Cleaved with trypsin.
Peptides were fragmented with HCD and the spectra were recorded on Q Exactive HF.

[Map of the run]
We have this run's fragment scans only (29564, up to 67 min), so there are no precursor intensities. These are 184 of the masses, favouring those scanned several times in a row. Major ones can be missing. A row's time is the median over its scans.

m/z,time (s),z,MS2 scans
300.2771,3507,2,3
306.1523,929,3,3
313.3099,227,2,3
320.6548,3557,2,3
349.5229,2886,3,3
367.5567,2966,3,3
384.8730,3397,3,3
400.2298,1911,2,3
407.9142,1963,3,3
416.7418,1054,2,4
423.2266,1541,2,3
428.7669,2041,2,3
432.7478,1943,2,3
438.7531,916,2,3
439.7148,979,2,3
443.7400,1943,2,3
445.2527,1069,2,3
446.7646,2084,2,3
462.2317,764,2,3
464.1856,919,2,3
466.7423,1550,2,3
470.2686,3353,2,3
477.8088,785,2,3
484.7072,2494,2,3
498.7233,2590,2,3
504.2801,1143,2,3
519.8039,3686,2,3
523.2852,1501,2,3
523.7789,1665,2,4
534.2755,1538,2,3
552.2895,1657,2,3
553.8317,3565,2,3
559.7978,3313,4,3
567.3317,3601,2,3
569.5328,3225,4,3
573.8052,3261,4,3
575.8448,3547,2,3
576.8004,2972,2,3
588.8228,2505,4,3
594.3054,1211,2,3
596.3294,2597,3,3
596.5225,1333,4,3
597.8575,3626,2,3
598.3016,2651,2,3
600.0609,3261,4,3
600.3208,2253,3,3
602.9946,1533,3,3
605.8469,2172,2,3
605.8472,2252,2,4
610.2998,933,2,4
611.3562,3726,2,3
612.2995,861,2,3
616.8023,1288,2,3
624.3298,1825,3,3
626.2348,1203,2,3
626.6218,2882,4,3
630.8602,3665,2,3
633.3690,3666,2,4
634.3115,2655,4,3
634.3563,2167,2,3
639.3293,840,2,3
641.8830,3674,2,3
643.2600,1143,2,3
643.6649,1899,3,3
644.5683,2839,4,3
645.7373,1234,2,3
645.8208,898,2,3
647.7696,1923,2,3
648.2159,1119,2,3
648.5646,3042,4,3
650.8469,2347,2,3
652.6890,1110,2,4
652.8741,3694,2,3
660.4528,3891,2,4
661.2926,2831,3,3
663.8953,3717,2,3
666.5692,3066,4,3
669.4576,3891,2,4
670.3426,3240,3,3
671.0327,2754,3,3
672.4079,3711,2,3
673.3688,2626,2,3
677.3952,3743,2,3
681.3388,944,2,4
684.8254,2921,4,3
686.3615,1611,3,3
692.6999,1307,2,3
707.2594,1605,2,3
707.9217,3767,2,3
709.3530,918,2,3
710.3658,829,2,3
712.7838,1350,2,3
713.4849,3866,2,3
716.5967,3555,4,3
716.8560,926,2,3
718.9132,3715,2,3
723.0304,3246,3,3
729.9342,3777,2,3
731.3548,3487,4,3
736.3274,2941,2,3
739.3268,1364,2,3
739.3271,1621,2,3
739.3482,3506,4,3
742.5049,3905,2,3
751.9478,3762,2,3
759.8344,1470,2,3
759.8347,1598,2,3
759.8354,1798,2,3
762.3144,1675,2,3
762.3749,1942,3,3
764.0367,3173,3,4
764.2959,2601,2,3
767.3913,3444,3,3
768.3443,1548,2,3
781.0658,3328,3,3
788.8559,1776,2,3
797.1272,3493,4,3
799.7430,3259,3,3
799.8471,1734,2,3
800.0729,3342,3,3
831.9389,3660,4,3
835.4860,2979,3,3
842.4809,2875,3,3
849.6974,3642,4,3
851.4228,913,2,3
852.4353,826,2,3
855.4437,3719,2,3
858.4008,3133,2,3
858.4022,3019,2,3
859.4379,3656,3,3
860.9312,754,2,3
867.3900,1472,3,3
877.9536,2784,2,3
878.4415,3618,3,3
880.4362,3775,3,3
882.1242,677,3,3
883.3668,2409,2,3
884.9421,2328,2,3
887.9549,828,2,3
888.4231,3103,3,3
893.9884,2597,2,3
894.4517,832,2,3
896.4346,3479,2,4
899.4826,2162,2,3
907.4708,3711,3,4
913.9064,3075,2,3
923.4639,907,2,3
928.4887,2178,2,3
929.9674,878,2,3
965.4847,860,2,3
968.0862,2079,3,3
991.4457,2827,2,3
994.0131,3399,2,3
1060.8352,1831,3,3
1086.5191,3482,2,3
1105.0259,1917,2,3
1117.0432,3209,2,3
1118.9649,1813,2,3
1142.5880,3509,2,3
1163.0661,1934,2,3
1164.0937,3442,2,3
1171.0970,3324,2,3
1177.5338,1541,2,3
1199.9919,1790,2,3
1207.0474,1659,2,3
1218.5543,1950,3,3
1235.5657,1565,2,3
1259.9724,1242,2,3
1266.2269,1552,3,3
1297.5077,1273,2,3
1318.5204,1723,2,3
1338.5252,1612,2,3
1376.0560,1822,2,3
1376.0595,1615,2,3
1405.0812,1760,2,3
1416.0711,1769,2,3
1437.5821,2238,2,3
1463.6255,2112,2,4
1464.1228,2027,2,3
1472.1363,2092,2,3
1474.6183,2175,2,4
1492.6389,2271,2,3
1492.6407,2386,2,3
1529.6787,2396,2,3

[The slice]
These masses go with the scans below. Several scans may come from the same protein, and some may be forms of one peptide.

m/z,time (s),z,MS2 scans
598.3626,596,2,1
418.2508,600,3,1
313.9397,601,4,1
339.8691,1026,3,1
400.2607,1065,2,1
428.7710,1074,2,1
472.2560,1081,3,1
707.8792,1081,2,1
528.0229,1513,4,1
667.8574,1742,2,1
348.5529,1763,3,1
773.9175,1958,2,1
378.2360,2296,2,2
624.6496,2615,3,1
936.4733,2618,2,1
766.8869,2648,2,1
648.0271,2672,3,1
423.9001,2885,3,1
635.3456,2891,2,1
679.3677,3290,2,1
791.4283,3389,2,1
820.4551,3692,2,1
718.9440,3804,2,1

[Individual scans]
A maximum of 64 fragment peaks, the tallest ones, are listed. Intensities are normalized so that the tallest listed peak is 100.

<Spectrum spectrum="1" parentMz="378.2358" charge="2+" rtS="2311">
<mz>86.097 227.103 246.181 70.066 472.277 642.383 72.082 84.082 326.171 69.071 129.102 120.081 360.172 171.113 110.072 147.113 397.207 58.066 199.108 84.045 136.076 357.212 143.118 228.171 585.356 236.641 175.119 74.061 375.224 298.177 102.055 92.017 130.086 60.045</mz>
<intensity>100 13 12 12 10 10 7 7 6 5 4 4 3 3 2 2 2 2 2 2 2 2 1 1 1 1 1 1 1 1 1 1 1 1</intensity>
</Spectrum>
Possible identities:
1. IGLPEVK | highly likely, 95%
Peaks accounted for: imm L/I = 86.097 | int PE = 227.103 | y2 = 246.181 | imm P = 70.066 | y4 = 472.277 | y6 = 642.383 | imm V = 72.082 | imm K-NH3 = 84.082 | int PEV = 326.171 | y1-H2O = 129.102 | b2 = 171.113 | y1 = 147.113 | int GLPE = 397.207 | int PE-CO = 199.108 | imm E-H2O = 84.045 | y3-H2O = 357.212 | a2 = 143.118 | y2-H2O = 228.171 | y5 = 585.356 | y4++ = 236.641 | y3 = 375.224 | imm E = 102.055 | y1-NH3 = 130.086

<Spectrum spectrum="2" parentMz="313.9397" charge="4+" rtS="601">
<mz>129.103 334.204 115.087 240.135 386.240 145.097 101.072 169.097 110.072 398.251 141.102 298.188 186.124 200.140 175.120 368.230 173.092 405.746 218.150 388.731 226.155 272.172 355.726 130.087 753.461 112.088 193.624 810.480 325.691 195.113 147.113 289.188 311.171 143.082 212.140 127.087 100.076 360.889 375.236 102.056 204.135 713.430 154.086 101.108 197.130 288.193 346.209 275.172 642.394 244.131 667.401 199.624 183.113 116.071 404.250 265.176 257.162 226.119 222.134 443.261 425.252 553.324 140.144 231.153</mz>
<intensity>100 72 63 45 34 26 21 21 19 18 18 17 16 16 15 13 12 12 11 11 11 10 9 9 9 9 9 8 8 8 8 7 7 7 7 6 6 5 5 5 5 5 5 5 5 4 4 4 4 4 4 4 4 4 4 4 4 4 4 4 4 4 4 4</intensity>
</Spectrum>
Possible identities:
1. TAAAKPAAK[Carbamidomethyl]PAAK | more likely than not, 75%
2. another sequence or form | less likely, 25%
Peaks accounted for: y1-H2O = 129.103 | int PAA = 240.135 | y4 = 386.240 | y3++ = 145.097 | y2-H2O = 200.140 | y4-H2O = 368.230 | b2 = 173.092 | y8++ = 405.746 | y2 = 218.150 | y1-NH3 = 130.087 | y4++ = 193.624 | y8 = 810.480 | y1 = 147.113 | y3 = 289.188 | y11+++ = 360.889 | y7 = 713.430 | imm K = 101.108 | y6 = 642.394 | b3 = 244.131 | b3-H2O = 226.119 | b5++ = 222.134 | b5 = 443.261 | b5-H2O = 425.252

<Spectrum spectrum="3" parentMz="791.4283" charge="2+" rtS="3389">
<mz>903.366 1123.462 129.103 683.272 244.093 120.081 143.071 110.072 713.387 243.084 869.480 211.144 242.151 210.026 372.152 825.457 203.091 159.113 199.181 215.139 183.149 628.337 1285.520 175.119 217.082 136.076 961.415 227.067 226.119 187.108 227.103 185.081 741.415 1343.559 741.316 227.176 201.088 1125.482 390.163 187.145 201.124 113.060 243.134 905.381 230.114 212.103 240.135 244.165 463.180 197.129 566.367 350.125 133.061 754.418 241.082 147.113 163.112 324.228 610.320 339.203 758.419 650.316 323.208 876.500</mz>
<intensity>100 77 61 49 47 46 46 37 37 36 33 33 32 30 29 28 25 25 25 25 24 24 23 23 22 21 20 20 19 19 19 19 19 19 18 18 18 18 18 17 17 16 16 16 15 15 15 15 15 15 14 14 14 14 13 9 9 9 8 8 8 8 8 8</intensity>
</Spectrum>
Possible identities:
1. EAIDKALQPLLQEN | highly likely, 90%
Peaks accounted for: y2-H2O = 244.093 | y6 = 713.387 | b8 = 869.480 | y3-H2O = 372.152 | b6 = 628.337 | b7 = 741.415 | b2 = 201.088 | y3 = 390.163 | y1 = 133.061 | b6-H2O = 610.320

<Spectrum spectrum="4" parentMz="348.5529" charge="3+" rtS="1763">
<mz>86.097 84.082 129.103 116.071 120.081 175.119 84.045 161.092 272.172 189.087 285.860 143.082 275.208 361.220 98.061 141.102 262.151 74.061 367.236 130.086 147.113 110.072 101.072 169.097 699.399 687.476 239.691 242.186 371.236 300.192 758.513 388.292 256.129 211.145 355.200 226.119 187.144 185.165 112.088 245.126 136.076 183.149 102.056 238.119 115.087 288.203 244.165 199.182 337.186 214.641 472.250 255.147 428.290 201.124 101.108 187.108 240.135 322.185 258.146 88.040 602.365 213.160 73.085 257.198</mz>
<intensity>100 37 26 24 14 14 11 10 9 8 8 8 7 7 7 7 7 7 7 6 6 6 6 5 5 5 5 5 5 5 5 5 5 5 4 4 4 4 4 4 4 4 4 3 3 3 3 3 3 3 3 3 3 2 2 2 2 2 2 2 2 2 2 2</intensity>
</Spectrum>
Possible identities:
1. STPASVLLKK | almost certain, 99%
Peaks accounted for: imm L/I = 86.097 | imm K-NH3 = 84.082 | y1-H2O = 129.103 | a2 = 161.092 | b2 = 189.087 | y8+++ = 285.860 | y2 = 275.208 | y1++ = 74.061 | y1-NH3 = 130.086 | y1 = 147.113 | y6 = 687.476 | int SVL = 300.192 | y7 = 758.513 | y3 = 388.292 | int PAS = 256.129 | int PASV = 355.200 | int PAS-H2O = 238.119 | y8++ = 428.290 | imm K = 101.108 | a3 = 258.146 | y2-H2O = 257.198

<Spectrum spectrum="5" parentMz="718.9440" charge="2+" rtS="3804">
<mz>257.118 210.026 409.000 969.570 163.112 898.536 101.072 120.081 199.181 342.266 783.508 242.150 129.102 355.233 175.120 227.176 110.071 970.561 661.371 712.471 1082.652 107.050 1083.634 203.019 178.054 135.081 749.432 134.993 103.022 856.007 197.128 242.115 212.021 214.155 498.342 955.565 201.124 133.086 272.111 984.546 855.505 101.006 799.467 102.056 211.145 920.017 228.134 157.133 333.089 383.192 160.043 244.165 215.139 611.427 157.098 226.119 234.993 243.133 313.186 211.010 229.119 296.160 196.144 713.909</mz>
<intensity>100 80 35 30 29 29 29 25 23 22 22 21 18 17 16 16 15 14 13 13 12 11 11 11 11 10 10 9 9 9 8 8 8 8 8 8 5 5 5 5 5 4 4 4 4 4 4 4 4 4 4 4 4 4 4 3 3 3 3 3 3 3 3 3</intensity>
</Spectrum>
Possible identities:
1. LLQLADATLPLLR | almost certain, 99%
Peaks accounted for: y9 = 969.570 | y8 = 898.536 | imm Q = 101.072 | a2 = 199.181 | y7 = 783.508 | b3 = 355.233 | y1 = 175.120 | b2 = 227.176 | y6 = 712.471 | y10 = 1082.652 | y4 = 498.342 | y5 = 611.427 | int QLA = 313.186

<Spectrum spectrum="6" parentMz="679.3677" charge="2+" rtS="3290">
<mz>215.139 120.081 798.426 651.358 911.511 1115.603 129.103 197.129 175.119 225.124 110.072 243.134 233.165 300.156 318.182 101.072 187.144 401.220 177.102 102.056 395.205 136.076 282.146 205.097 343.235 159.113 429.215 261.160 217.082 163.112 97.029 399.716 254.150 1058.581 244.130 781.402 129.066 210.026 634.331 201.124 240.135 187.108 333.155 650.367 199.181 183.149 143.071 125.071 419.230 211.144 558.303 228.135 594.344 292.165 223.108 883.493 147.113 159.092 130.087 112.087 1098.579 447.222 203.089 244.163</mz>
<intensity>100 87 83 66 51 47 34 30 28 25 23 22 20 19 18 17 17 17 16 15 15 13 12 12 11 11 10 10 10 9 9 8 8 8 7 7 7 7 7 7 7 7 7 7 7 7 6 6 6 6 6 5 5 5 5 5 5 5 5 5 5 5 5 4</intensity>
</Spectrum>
Possible identities:
1. EIGFLFGQYKR | almost certain, 99%
Peaks accounted for: a2 = 215.139 | imm F = 120.081 | y6 = 798.426 | y5 = 651.358 | y7 = 911.511 | y9 = 1115.603 | y1 = 175.119 | b2-H2O = 225.124 | b2 = 243.134 | int FL-CO = 233.165 | b3 = 300.156 | int IGF = 318.182 | imm Q = 101.072 | int GF-CO = 177.102 | a1 = 102.056 | imm Y = 136.076 | b3-H2O = 282.146 | int GF = 205.097 | b4-H2O = 429.215 | int FL = 261.160 | y6++ = 399.716 | y8 = 1058.581 | y6-NH3 = 781.402 | y5-NH3 = 634.331 | int FGQ = 333.155 | a4 = 419.230 | y9++ = 558.303 | int YK = 292.165 | imm R-NH3 = 112.087 | y9-NH3 = 1098.579 | b4 = 447.222

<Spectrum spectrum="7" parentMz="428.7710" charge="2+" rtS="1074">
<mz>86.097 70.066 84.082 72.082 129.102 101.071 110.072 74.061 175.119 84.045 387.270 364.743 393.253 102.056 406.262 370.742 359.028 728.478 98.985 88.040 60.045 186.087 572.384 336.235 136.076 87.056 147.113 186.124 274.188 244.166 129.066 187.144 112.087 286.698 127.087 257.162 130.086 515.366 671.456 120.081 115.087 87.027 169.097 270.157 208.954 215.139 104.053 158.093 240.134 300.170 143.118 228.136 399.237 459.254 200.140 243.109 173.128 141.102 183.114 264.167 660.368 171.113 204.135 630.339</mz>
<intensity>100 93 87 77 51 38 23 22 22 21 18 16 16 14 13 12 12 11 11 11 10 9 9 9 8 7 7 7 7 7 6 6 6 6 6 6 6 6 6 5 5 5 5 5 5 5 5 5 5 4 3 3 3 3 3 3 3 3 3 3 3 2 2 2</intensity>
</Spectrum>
Possible identities:
1. AGGVK[Carbamidomethyl]LVR | highly likely, 90%
Peaks accounted for: imm L/I = 86.097 | imm V = 72.082 | a2 = 101.071 | y1 = 175.119 | y3 = 387.270 | y6++ = 364.743 | y7++ = 393.253 | y6 = 728.478 | b3 = 186.087 | y4 = 572.384 | y5++ = 336.235 | y2 = 274.188 | b2 = 129.066 | imm R-NH3 = 112.087 | y4++ = 286.698 | y2-NH3 = 257.162 | y5 = 671.456 | a3 = 158.093 | int GGVK[Carbamidomethyl] = 399.237

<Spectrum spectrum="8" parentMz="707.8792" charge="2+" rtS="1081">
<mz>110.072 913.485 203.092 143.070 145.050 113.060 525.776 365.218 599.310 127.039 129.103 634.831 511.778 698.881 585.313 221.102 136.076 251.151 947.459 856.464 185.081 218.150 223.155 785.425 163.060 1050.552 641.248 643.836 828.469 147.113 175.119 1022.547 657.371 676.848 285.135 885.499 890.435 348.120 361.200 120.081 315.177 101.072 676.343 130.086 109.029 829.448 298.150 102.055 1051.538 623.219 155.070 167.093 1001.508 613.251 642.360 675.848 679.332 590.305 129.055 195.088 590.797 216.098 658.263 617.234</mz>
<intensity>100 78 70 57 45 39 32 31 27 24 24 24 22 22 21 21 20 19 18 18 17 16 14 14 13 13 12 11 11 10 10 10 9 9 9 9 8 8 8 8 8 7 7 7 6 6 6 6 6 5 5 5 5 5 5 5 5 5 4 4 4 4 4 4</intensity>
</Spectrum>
Possible identities:
1. ASRVTAAQAGHFAK | almost certain, 99%
Peaks accounted for: imm H = 110.072 | b10 = 913.485 | b11++ = 525.776 | y3 = 365.218 | b12++ = 599.310 | y1-H2O = 129.103 | b13++ = 634.831 | precursor-H2O++ = 698.881 | b9 = 856.464 | y2 = 218.150 | b8 = 785.425 | b11 = 1050.552 | a9 = 828.469 | y1 = 147.113 | a11 = 1022.547 | b7 = 657.371 | int HF = 285.135 | imm F = 120.081 | b3 = 315.177 | imm Q = 101.072 | y1-NH3 = 130.086 | b3-NH3 = 298.150 | int GH-CO = 167.093 | y10 = 1001.508 | b12-H2O++ = 590.305 | int GH = 195.088 | b12-NH3++ = 590.797

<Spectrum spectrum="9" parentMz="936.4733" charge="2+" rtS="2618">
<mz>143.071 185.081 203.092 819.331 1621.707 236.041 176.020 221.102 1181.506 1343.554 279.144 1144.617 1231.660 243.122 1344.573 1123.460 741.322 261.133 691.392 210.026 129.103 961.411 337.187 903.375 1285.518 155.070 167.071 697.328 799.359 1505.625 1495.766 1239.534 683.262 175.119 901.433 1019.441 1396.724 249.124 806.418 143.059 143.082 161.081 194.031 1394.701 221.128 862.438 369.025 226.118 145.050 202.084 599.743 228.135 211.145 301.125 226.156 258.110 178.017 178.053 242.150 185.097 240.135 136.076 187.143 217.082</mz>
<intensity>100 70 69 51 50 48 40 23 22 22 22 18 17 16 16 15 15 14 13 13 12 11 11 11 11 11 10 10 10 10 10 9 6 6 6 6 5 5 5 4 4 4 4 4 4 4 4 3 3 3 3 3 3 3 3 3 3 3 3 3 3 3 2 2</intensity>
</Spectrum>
Possible identities:
1. TFQTYSPQIDSMAVKR | highly likely, 90%
Peaks accounted for: y10 = 1144.617 | y11 = 1231.660 | y6 = 691.392 | y13 = 1495.766 | y1 = 175.119 | b2 = 249.124 | y7 = 806.418 | y12 = 1394.701 | a2 = 221.128 | imm Y = 136.076

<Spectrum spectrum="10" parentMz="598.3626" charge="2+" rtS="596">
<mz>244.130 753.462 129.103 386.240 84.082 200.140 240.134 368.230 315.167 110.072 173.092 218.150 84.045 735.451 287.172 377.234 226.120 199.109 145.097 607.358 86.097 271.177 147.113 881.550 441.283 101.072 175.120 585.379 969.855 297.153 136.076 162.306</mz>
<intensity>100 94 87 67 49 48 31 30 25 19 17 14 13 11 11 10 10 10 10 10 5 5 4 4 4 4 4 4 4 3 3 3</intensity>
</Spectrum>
Possible identities:
1. TAAAKPAAKPAAK | almost certain, 99%
Peaks accounted for: b3 = 244.130 | y8 = 753.462 | y1-H2O = 129.103 | y4 = 386.240 | imm K-NH3 = 84.082 | y2-H2O = 200.140 | int PAA = 240.134 | y4-H2O = 368.230 | b4 = 315.167 | b2 = 173.092 | y2 = 218.150 | a4 = 287.172 | y8++ = 377.234 | b3-H2O = 226.120 | a2 = 145.097 | y3-H2O = 271.177 | y1 = 147.113 | y9 = 881.550 | y9++ = 441.283 | b4-H2O = 297.153

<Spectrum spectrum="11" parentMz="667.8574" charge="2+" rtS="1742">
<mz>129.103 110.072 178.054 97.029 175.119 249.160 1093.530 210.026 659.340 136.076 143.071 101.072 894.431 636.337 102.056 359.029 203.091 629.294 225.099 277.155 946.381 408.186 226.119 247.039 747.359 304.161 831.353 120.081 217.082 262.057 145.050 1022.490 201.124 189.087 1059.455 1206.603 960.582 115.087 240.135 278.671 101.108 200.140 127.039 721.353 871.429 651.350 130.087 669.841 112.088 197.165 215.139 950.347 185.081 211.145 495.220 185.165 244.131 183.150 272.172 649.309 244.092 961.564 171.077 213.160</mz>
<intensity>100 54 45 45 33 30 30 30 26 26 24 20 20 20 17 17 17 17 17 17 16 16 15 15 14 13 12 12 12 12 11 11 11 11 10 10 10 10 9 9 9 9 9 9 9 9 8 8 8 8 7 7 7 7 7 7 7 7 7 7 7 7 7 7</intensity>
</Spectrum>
Possible identities:
1. KIAQFTNVEER | almost certain, 99%
Peaks accounted for: y1 = 175.119 | y9 = 1093.530 | precursor-NH3++ = 659.340 | imm Q = 101.072 | y7 = 894.431 | imm E = 102.056 | y5-NH3 = 629.294 | y6 = 747.359 | y2 = 304.161 | imm F = 120.081 | y8 = 1022.490 | y10 = 1206.603 | a1 = 101.108 | imm R-NH3 = 112.088

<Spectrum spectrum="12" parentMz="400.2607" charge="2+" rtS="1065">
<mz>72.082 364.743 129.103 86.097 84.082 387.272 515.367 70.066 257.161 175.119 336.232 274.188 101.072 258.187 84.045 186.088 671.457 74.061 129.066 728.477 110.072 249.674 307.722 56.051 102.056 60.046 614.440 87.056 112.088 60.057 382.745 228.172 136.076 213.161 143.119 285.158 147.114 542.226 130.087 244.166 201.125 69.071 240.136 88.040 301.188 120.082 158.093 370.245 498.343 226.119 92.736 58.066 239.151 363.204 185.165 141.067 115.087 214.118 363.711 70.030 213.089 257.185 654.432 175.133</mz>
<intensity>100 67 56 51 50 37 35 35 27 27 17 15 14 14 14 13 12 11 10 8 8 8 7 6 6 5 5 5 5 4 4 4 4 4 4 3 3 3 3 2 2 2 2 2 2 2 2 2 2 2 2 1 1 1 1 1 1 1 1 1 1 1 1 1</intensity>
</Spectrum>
Against scan 7, the neutral mass is about 57.02 Da lighter. The peaks in common include scan 7's b2, b3, y1, y2 and y3. Shifted by that mass, divided by the ion's charge: that scan's y4 to 515.367, y4++ to 258.187, y5 to 614.440, y5++ to 307.722, y6 to 671.457.
Possible identities:
1. AGGVKLVR | almost certain, 99%
Peaks accounted for: imm V = 72.082 | y7++ = 364.743 | imm L/I = 86.097 | imm K-NH3 = 84.082 | y3 = 387.272 | y4 = 515.367 | y2-NH3 = 257.161 | y1 = 175.119 | y6++ = 336.232 | y2 = 274.188 | a2 = 101.072 | y4++ = 258.187 | b3 = 186.088 | y6 = 671.457 | b2 = 129.066 | y7 = 728.477 | y4-NH3++ = 249.674 | y5++ = 307.722 | y5 = 614.440 | imm R-NH3 = 112.088 | int VK = 228.172 | int LV = 213.161 | b4 = 285.158 | a3 = 158.093 | y3-NH3 = 370.245 | y4-NH3 = 498.343 | int LV-CO = 185.165 | int GGV = 214.118 | y6-NH3 = 654.432

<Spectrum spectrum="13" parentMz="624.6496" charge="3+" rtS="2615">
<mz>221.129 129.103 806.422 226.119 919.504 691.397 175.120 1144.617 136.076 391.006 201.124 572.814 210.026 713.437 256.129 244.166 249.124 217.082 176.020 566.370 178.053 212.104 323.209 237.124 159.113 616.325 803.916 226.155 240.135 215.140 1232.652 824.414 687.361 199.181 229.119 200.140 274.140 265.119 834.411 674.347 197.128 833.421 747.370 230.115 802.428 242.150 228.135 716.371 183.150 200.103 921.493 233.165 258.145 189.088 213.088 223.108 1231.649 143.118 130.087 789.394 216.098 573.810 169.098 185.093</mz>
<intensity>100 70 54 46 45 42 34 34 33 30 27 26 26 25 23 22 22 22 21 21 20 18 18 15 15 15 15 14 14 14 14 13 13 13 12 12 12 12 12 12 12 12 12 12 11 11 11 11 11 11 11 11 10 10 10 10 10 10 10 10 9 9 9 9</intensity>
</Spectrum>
The same neutral mass as scan 9, at another charge and at about the same time. Shared peaks include scan 9's b2, y1, y6, y7, y10 and y11.
Possible identities:
1. TFQTYSPQIDSMAVKR | highly likely, 90%
Peaks accounted for: a2 = 221.129 | y7 = 806.422 | y8 = 919.504 | y6 = 691.397 | y1 = 175.120 | y10 = 1144.617 | imm Y = 136.076 | y10++ = 572.814 | b2 = 249.124 | y11++ = 616.325 | y11 isotope = 1232.652 | y11 = 1231.649 | y7-NH3 = 789.394

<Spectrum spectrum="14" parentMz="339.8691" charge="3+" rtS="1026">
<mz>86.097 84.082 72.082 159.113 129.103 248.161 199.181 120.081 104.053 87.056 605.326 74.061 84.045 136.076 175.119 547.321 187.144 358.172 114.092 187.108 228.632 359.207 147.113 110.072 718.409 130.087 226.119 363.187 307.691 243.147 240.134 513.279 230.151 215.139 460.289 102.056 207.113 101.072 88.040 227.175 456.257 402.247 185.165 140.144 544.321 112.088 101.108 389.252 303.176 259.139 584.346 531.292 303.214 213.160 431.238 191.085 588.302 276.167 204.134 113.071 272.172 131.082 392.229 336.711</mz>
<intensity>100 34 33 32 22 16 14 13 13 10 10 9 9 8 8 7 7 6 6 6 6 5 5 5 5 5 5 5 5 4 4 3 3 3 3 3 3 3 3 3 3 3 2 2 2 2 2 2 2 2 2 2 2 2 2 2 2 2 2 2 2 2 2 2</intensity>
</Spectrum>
Possible identities:
1. SVLINKDTK | almost certain, 99%
Peaks accounted for: imm L/I = 86.097 | imm K-NH3 = 84.082 | imm V = 72.082 | a2 = 159.113 | y1-H2O = 129.103 | y2 = 248.161 | int LI-CO = 199.181 | imm N = 87.056 | y5 = 605.326 | y1++ = 74.061 | int NKD = 358.172 | b2 = 187.108 | y1 = 147.113 | y6 = 718.409 | y1-NH3 = 130.087 | y3 = 363.187 | int NK = 243.147 | y2-H2O = 230.151 | imm D = 88.040 | int LI = 227.175 | int VL-CO = 185.165 | imm K = 101.108 | int VL = 213.160 | y5-NH3 = 588.302

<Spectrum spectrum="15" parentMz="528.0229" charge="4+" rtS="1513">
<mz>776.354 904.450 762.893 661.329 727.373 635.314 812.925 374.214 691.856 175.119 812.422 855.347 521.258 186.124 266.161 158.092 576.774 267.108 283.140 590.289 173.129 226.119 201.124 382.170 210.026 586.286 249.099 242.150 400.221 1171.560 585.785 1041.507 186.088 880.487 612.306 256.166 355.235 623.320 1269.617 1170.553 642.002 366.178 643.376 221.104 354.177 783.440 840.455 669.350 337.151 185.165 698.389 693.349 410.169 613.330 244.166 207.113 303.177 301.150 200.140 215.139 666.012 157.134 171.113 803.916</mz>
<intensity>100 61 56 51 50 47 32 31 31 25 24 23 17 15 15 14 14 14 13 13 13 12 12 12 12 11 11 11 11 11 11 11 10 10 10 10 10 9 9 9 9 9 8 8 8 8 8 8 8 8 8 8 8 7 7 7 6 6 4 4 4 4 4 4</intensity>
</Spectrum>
Possible identities:
1. NADGKVAAIVEHKDASEAQR | almost certain, 99%
Peaks accounted for: y7 = 776.354 | y8 = 904.450 | y14++ = 762.893 | y6 = 661.329 | b8 = 727.373 | y11++ = 635.314 | y15++ isotope = 812.925 | y3 = 374.214 | y12++ = 691.856 | y1 = 175.119 | y15++ = 812.422 | y9++ = 521.258 | int GK = 186.124 | int HK = 266.161 | a2 = 158.092 | y10-H2O++ = 576.774 | int EH = 267.108 | y5 = 590.289 | y10++ isotope = 586.286 | int EH-H2O = 249.099 | int VAA = 242.150 | int DGKV = 400.221 | y10 isotope = 1171.560 | y10++ = 585.785 | y9 = 1041.507 | b2 = 186.088 | int AAI = 256.166 | int VAAI = 355.235 | y11 = 1269.617 | y10 = 1170.553 | y18+++ = 642.002 | int VEH = 366.178 | b9 = 840.455 | y2 = 303.177 | int DGK = 301.150 | int VA = 171.113 | b16++ = 803.916

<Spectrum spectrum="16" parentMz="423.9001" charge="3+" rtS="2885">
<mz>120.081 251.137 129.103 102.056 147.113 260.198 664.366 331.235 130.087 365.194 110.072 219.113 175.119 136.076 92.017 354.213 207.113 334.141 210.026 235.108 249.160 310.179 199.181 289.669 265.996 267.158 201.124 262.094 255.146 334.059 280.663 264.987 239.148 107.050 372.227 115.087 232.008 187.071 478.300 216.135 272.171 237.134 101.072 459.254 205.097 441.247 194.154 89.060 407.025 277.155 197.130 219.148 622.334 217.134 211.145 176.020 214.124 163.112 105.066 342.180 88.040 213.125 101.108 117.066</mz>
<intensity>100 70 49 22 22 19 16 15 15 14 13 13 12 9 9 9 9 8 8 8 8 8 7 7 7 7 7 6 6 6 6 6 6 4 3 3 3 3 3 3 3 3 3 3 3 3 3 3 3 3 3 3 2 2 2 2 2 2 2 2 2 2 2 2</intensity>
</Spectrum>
Possible identities:
1. GSKVSFGEFALK | almost certain, 99%
Peaks accounted for: imm F = 120.081 | y1-H2O = 129.103 | imm E = 102.056 | y1 = 147.113 | y2 = 260.198 | y6 = 664.366 | y3 = 331.235 | y1-NH3 = 130.087 | b4-H2O = 354.213 | int FGE = 334.141 | b3-H2O = 255.146 | b4 = 372.227 | y4 = 478.300 | b5 = 459.254 | b5-H2O = 441.247 | imm K = 101.108 | a2 = 117.066

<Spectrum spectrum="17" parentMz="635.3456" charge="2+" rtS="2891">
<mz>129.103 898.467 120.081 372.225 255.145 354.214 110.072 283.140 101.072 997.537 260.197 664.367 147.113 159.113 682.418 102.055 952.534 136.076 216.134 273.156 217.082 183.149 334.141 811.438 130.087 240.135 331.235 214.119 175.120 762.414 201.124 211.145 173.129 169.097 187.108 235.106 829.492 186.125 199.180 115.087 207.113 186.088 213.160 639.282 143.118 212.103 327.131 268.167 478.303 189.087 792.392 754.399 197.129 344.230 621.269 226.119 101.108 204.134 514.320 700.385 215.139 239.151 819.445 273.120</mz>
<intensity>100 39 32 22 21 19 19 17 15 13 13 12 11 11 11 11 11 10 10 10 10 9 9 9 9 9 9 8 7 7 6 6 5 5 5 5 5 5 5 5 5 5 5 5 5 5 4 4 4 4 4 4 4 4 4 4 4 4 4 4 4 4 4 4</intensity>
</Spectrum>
The same neutral mass as scan 16, in a different charge state and at about the same time. Recurring here: scan 16's b4, y1, y2, y3, y4 and y6.
Possible identities:
1. GSKVSFGEFALK | almost certain, 99%
Peaks accounted for: y1-H2O = 129.103 | y8 = 898.467 | imm F = 120.081 | b4 = 372.225 | b3-H2O = 255.145 | b4-H2O = 354.214 | y9 = 997.537 | y2 = 260.197 | y6 = 664.367 | y1 = 147.113 | imm E = 102.055 | b3 = 273.156 | int FGE = 334.141 | y7 = 811.438 | y1-NH3 = 130.087 | y3 = 331.235 | y4 = 478.303 | b8 = 792.392 | a4 = 344.230 | imm K = 101.108

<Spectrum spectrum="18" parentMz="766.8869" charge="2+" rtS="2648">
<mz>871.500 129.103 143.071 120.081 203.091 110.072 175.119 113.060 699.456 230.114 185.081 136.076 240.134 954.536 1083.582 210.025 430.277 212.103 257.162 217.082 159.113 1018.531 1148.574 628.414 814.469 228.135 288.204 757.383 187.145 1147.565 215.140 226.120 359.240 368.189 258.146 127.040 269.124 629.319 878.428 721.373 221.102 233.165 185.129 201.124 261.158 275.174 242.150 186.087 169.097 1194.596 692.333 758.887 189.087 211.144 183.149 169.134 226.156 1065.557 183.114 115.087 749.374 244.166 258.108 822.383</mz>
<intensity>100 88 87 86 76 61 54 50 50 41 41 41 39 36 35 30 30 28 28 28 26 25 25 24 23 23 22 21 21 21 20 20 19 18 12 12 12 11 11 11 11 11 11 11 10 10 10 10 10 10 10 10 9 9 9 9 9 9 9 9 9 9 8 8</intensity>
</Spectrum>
Possible identities:
1. VGTQEM[Oxidation]GDAVVAALR | almost certain, 99%
Peaks accounted for: y9 = 871.500 | a2 = 129.103 | y1 = 175.119 | y7 = 699.456 | b3-H2O = 240.134 | y10-CH4SO = 954.536 | y11-CH4SO = 1083.582 | y4 = 430.277 | y10 = 1018.531 | y11 isotope = 1148.574 | y6 = 628.414 | y8 = 814.469 | y2 = 288.204 | y11 = 1147.565 | y3 = 359.240 | b4-H2O = 368.189 | b3 = 258.146 | y12-H2O++ = 629.319 | int VAA = 242.150

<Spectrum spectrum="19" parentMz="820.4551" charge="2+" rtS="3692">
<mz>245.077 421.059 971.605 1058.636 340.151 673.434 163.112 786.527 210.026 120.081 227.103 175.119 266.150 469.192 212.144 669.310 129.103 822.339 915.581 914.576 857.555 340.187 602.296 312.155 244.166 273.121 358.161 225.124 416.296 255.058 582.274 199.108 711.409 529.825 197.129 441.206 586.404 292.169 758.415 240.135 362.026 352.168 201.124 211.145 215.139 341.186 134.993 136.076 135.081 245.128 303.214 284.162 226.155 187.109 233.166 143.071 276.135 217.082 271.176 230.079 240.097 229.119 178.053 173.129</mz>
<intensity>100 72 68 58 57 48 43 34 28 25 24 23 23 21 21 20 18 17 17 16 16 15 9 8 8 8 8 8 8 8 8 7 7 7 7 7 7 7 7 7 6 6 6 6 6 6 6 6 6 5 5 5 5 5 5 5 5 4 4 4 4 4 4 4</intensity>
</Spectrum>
Possible identities:
1. [Gln->pyro-Glu]-QLDELSGGAISAVLKR | almost certain, 99%
Peaks accounted for: int DE = 245.077 | y10 = 971.605 | y11 = 1058.636 | b3 = 340.151 | y6 = 673.434 | y7 = 786.527 | y1 = 175.119 | b4 = 469.192 | b6 = 669.310 | y9 isotope = 915.581 | y9 = 914.576 | y8 = 857.555 | a3 = 312.155 | int SGGA = 273.121 | int LDE = 358.161 | b2 = 225.124 | y3 = 416.296 | b5 = 582.274 | y11++ = 529.825 | a2 = 197.129 | y5 = 586.404 | int LS = 201.124 | y2 = 303.214 | int DE-CO = 217.082 | int LD = 229.119 | int LS-CO = 173.129

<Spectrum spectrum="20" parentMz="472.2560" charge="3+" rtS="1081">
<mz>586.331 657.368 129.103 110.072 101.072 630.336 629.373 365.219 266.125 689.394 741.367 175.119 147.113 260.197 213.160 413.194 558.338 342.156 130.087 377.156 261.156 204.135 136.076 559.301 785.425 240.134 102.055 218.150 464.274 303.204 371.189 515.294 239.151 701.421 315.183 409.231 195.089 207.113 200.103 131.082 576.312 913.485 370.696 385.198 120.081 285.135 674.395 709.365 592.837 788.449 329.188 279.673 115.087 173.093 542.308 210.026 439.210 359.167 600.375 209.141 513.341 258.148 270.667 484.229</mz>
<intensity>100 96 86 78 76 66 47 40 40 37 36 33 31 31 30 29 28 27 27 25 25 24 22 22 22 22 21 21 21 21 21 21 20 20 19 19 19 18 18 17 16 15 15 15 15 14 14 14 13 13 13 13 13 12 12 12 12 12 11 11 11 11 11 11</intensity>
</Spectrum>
Same neutral mass as scan 8, at another charge and at about the same time. Shared peaks include that scan's b7, b8, b10, y1, y2 and y3.
Possible identities:
1. ASRVTAAQAGHFAK | almost certain, 99%
Peaks accounted for: b6 = 586.331 | b7 = 657.368 | y1-H2O = 129.103 | imm H = 110.072 | imm Q = 101.072 | y6 = 630.336 | a7 = 629.373 | y3 = 365.219 | int AGH = 266.125 | y7-NH3 = 741.367 | y1 = 147.113 | int AGHF = 413.194 | a6 = 558.338 | int GHF = 342.156 | y1-NH3 = 130.087 | y5 = 559.301 | b8 = 785.425 | y2 = 218.150 | y7-NH3++ = 371.189 | b5 = 515.294 | a2 = 131.082 | b10 = 913.485 | imm F = 120.081 | b7++ = 329.188 | b5++ = 258.148

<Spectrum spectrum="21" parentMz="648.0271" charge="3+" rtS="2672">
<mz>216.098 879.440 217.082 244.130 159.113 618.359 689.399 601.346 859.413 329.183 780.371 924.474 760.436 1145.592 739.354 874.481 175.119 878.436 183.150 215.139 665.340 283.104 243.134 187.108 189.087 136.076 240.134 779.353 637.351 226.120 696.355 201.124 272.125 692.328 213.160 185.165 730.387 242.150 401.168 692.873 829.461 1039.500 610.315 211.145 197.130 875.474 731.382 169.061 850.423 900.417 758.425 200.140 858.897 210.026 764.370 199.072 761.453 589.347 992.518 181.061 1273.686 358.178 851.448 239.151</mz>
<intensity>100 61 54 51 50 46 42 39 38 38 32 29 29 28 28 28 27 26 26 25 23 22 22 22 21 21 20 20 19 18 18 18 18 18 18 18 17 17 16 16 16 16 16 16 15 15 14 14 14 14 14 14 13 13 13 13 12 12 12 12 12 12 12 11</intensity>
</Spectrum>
Possible identities:
1. SQIVLQKGDVNAAATALSR | almost certain, 99%
Peaks accounted for: b2 = 216.098 | int AAT = 244.130 | y6 = 618.359 | y7 = 689.399 | b3 = 329.183 | y8 = 760.436 | y12 = 1145.592 | y9 = 874.481 | y1 = 175.119 | y13++ = 637.351 | int AAT-H2O = 226.120 | int GDV = 272.125 | y14-NH3++ = 692.873 | b18-H2O++ = 875.474 | b2-NH3 = 199.072 | y13 = 1273.686

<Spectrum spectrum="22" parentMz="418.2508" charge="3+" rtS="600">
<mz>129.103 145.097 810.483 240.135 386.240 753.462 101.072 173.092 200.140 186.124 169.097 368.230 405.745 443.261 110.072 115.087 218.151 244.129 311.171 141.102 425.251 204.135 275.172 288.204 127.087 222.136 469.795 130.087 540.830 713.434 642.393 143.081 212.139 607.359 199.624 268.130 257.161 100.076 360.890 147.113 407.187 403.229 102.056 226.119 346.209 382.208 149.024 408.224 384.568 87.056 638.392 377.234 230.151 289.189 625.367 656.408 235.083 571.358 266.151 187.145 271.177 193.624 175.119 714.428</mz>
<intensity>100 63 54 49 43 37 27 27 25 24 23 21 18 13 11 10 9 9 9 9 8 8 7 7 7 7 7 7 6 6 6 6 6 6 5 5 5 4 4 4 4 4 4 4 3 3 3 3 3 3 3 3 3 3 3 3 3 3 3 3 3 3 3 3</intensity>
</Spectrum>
Compared with scan 10, this peptide measures about 57.02 Da heavier. Shared peaks include scan 10's b2, b3, y1, y2 and y4. Shifted by that mass, divided by the ion's charge: that scan's y8 to 810.483, y8++ to 405.745, y9++ to 469.795.
Possible identities:
1. TAAAKPAAK[Carbamidomethyl]PAAK | highly likely, 90%
Peaks accounted for: y1-H2O = 129.103 | y3++ = 145.097 | y8 = 810.483 | int PAA = 240.135 | y4 = 386.240 | b2 = 173.092 | y2-H2O = 200.140 | y4-H2O = 368.230 | y8++ = 405.745 | b5 = 443.261 | y2 = 218.151 | b3 = 244.129 | b5-H2O = 425.251 | b5++ = 222.136 | y9++ = 469.795 | y1-NH3 = 130.087 | y11++ = 540.830 | y7 = 713.434 | y6 = 642.393 | y11+++ = 360.890 | y1 = 147.113 | b3-H2O = 226.119 | y12+++ = 384.568 | y3 = 289.189 | y6-NH3 = 625.367 | y5 = 571.358 | y3-H2O = 271.177 | y4++ = 193.624

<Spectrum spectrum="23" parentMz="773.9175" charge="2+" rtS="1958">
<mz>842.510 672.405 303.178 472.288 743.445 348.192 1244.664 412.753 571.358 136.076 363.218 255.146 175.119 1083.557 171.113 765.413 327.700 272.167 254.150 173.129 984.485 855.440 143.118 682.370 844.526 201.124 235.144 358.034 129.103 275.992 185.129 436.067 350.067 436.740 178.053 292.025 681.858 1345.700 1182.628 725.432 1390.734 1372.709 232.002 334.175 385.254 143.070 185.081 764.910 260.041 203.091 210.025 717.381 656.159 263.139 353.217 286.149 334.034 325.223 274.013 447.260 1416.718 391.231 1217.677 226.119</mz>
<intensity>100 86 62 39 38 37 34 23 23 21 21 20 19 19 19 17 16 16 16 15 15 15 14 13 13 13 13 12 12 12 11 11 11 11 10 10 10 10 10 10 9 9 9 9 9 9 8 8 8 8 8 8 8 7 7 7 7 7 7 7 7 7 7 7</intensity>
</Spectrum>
Possible identities:
1. IAYVVENARVEQR | almost certain, 99%
Peaks accounted for: y2 = 303.178 | b3 = 348.192 | b11 = 1244.664 | imm Y = 136.076 | y1 = 175.119 | y9-NH3 = 1083.557 | precursor-NH3++ = 765.413 | y8-NH3 = 984.485 | y7-NH3 = 855.440 | b2 = 185.129 | y7++ = 436.740 | y11++ = 681.858 | y10-NH3 = 1182.628 | int AYV = 334.175 | precursor-H2O++ = 764.910 | y12++ = 717.381 | y2-NH3 = 286.149 | b4 = 447.260 | y12-NH3 = 1416.718

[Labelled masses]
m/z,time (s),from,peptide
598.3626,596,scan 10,TAAAKPAAKPAAK
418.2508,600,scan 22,TAAAKPAAK[Carbamidomethyl]PAAK
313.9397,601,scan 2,TAAAKPAAK[Carbamidomethyl]PAAK (uncertain)
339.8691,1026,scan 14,SVLINKDTK
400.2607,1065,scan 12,AGGVKLVR
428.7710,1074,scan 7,AGGVK[Carbamidomethyl]LVR
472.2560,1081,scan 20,ASRVTAAQAGHFAK
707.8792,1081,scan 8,ASRVTAAQAGHFAK
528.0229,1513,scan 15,NADGKVAAIVEHKDASEAQR
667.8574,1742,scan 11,KIAQFTNVEER
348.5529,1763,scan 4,STPASVLLKK
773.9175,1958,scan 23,IAYVVENARVEQR
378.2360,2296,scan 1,IGLPEVK
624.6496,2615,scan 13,TFQTYSPQIDSMAVKR
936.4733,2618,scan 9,TFQTYSPQIDSMAVKR
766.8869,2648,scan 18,VGTQEM[Oxidation]GDAVVAALR
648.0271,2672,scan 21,SQIVLQKGDVNAAATALSR
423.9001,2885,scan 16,GSKVSFGEFALK
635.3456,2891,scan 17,GSKVSFGEFALK
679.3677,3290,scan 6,EIGFLFGQYKR
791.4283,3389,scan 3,EAIDKALQPLLQEN
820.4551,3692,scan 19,[Gln->pyro-Glu]-QLDELSGGAISAVLKR
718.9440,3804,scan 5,LLQLADATLPLLR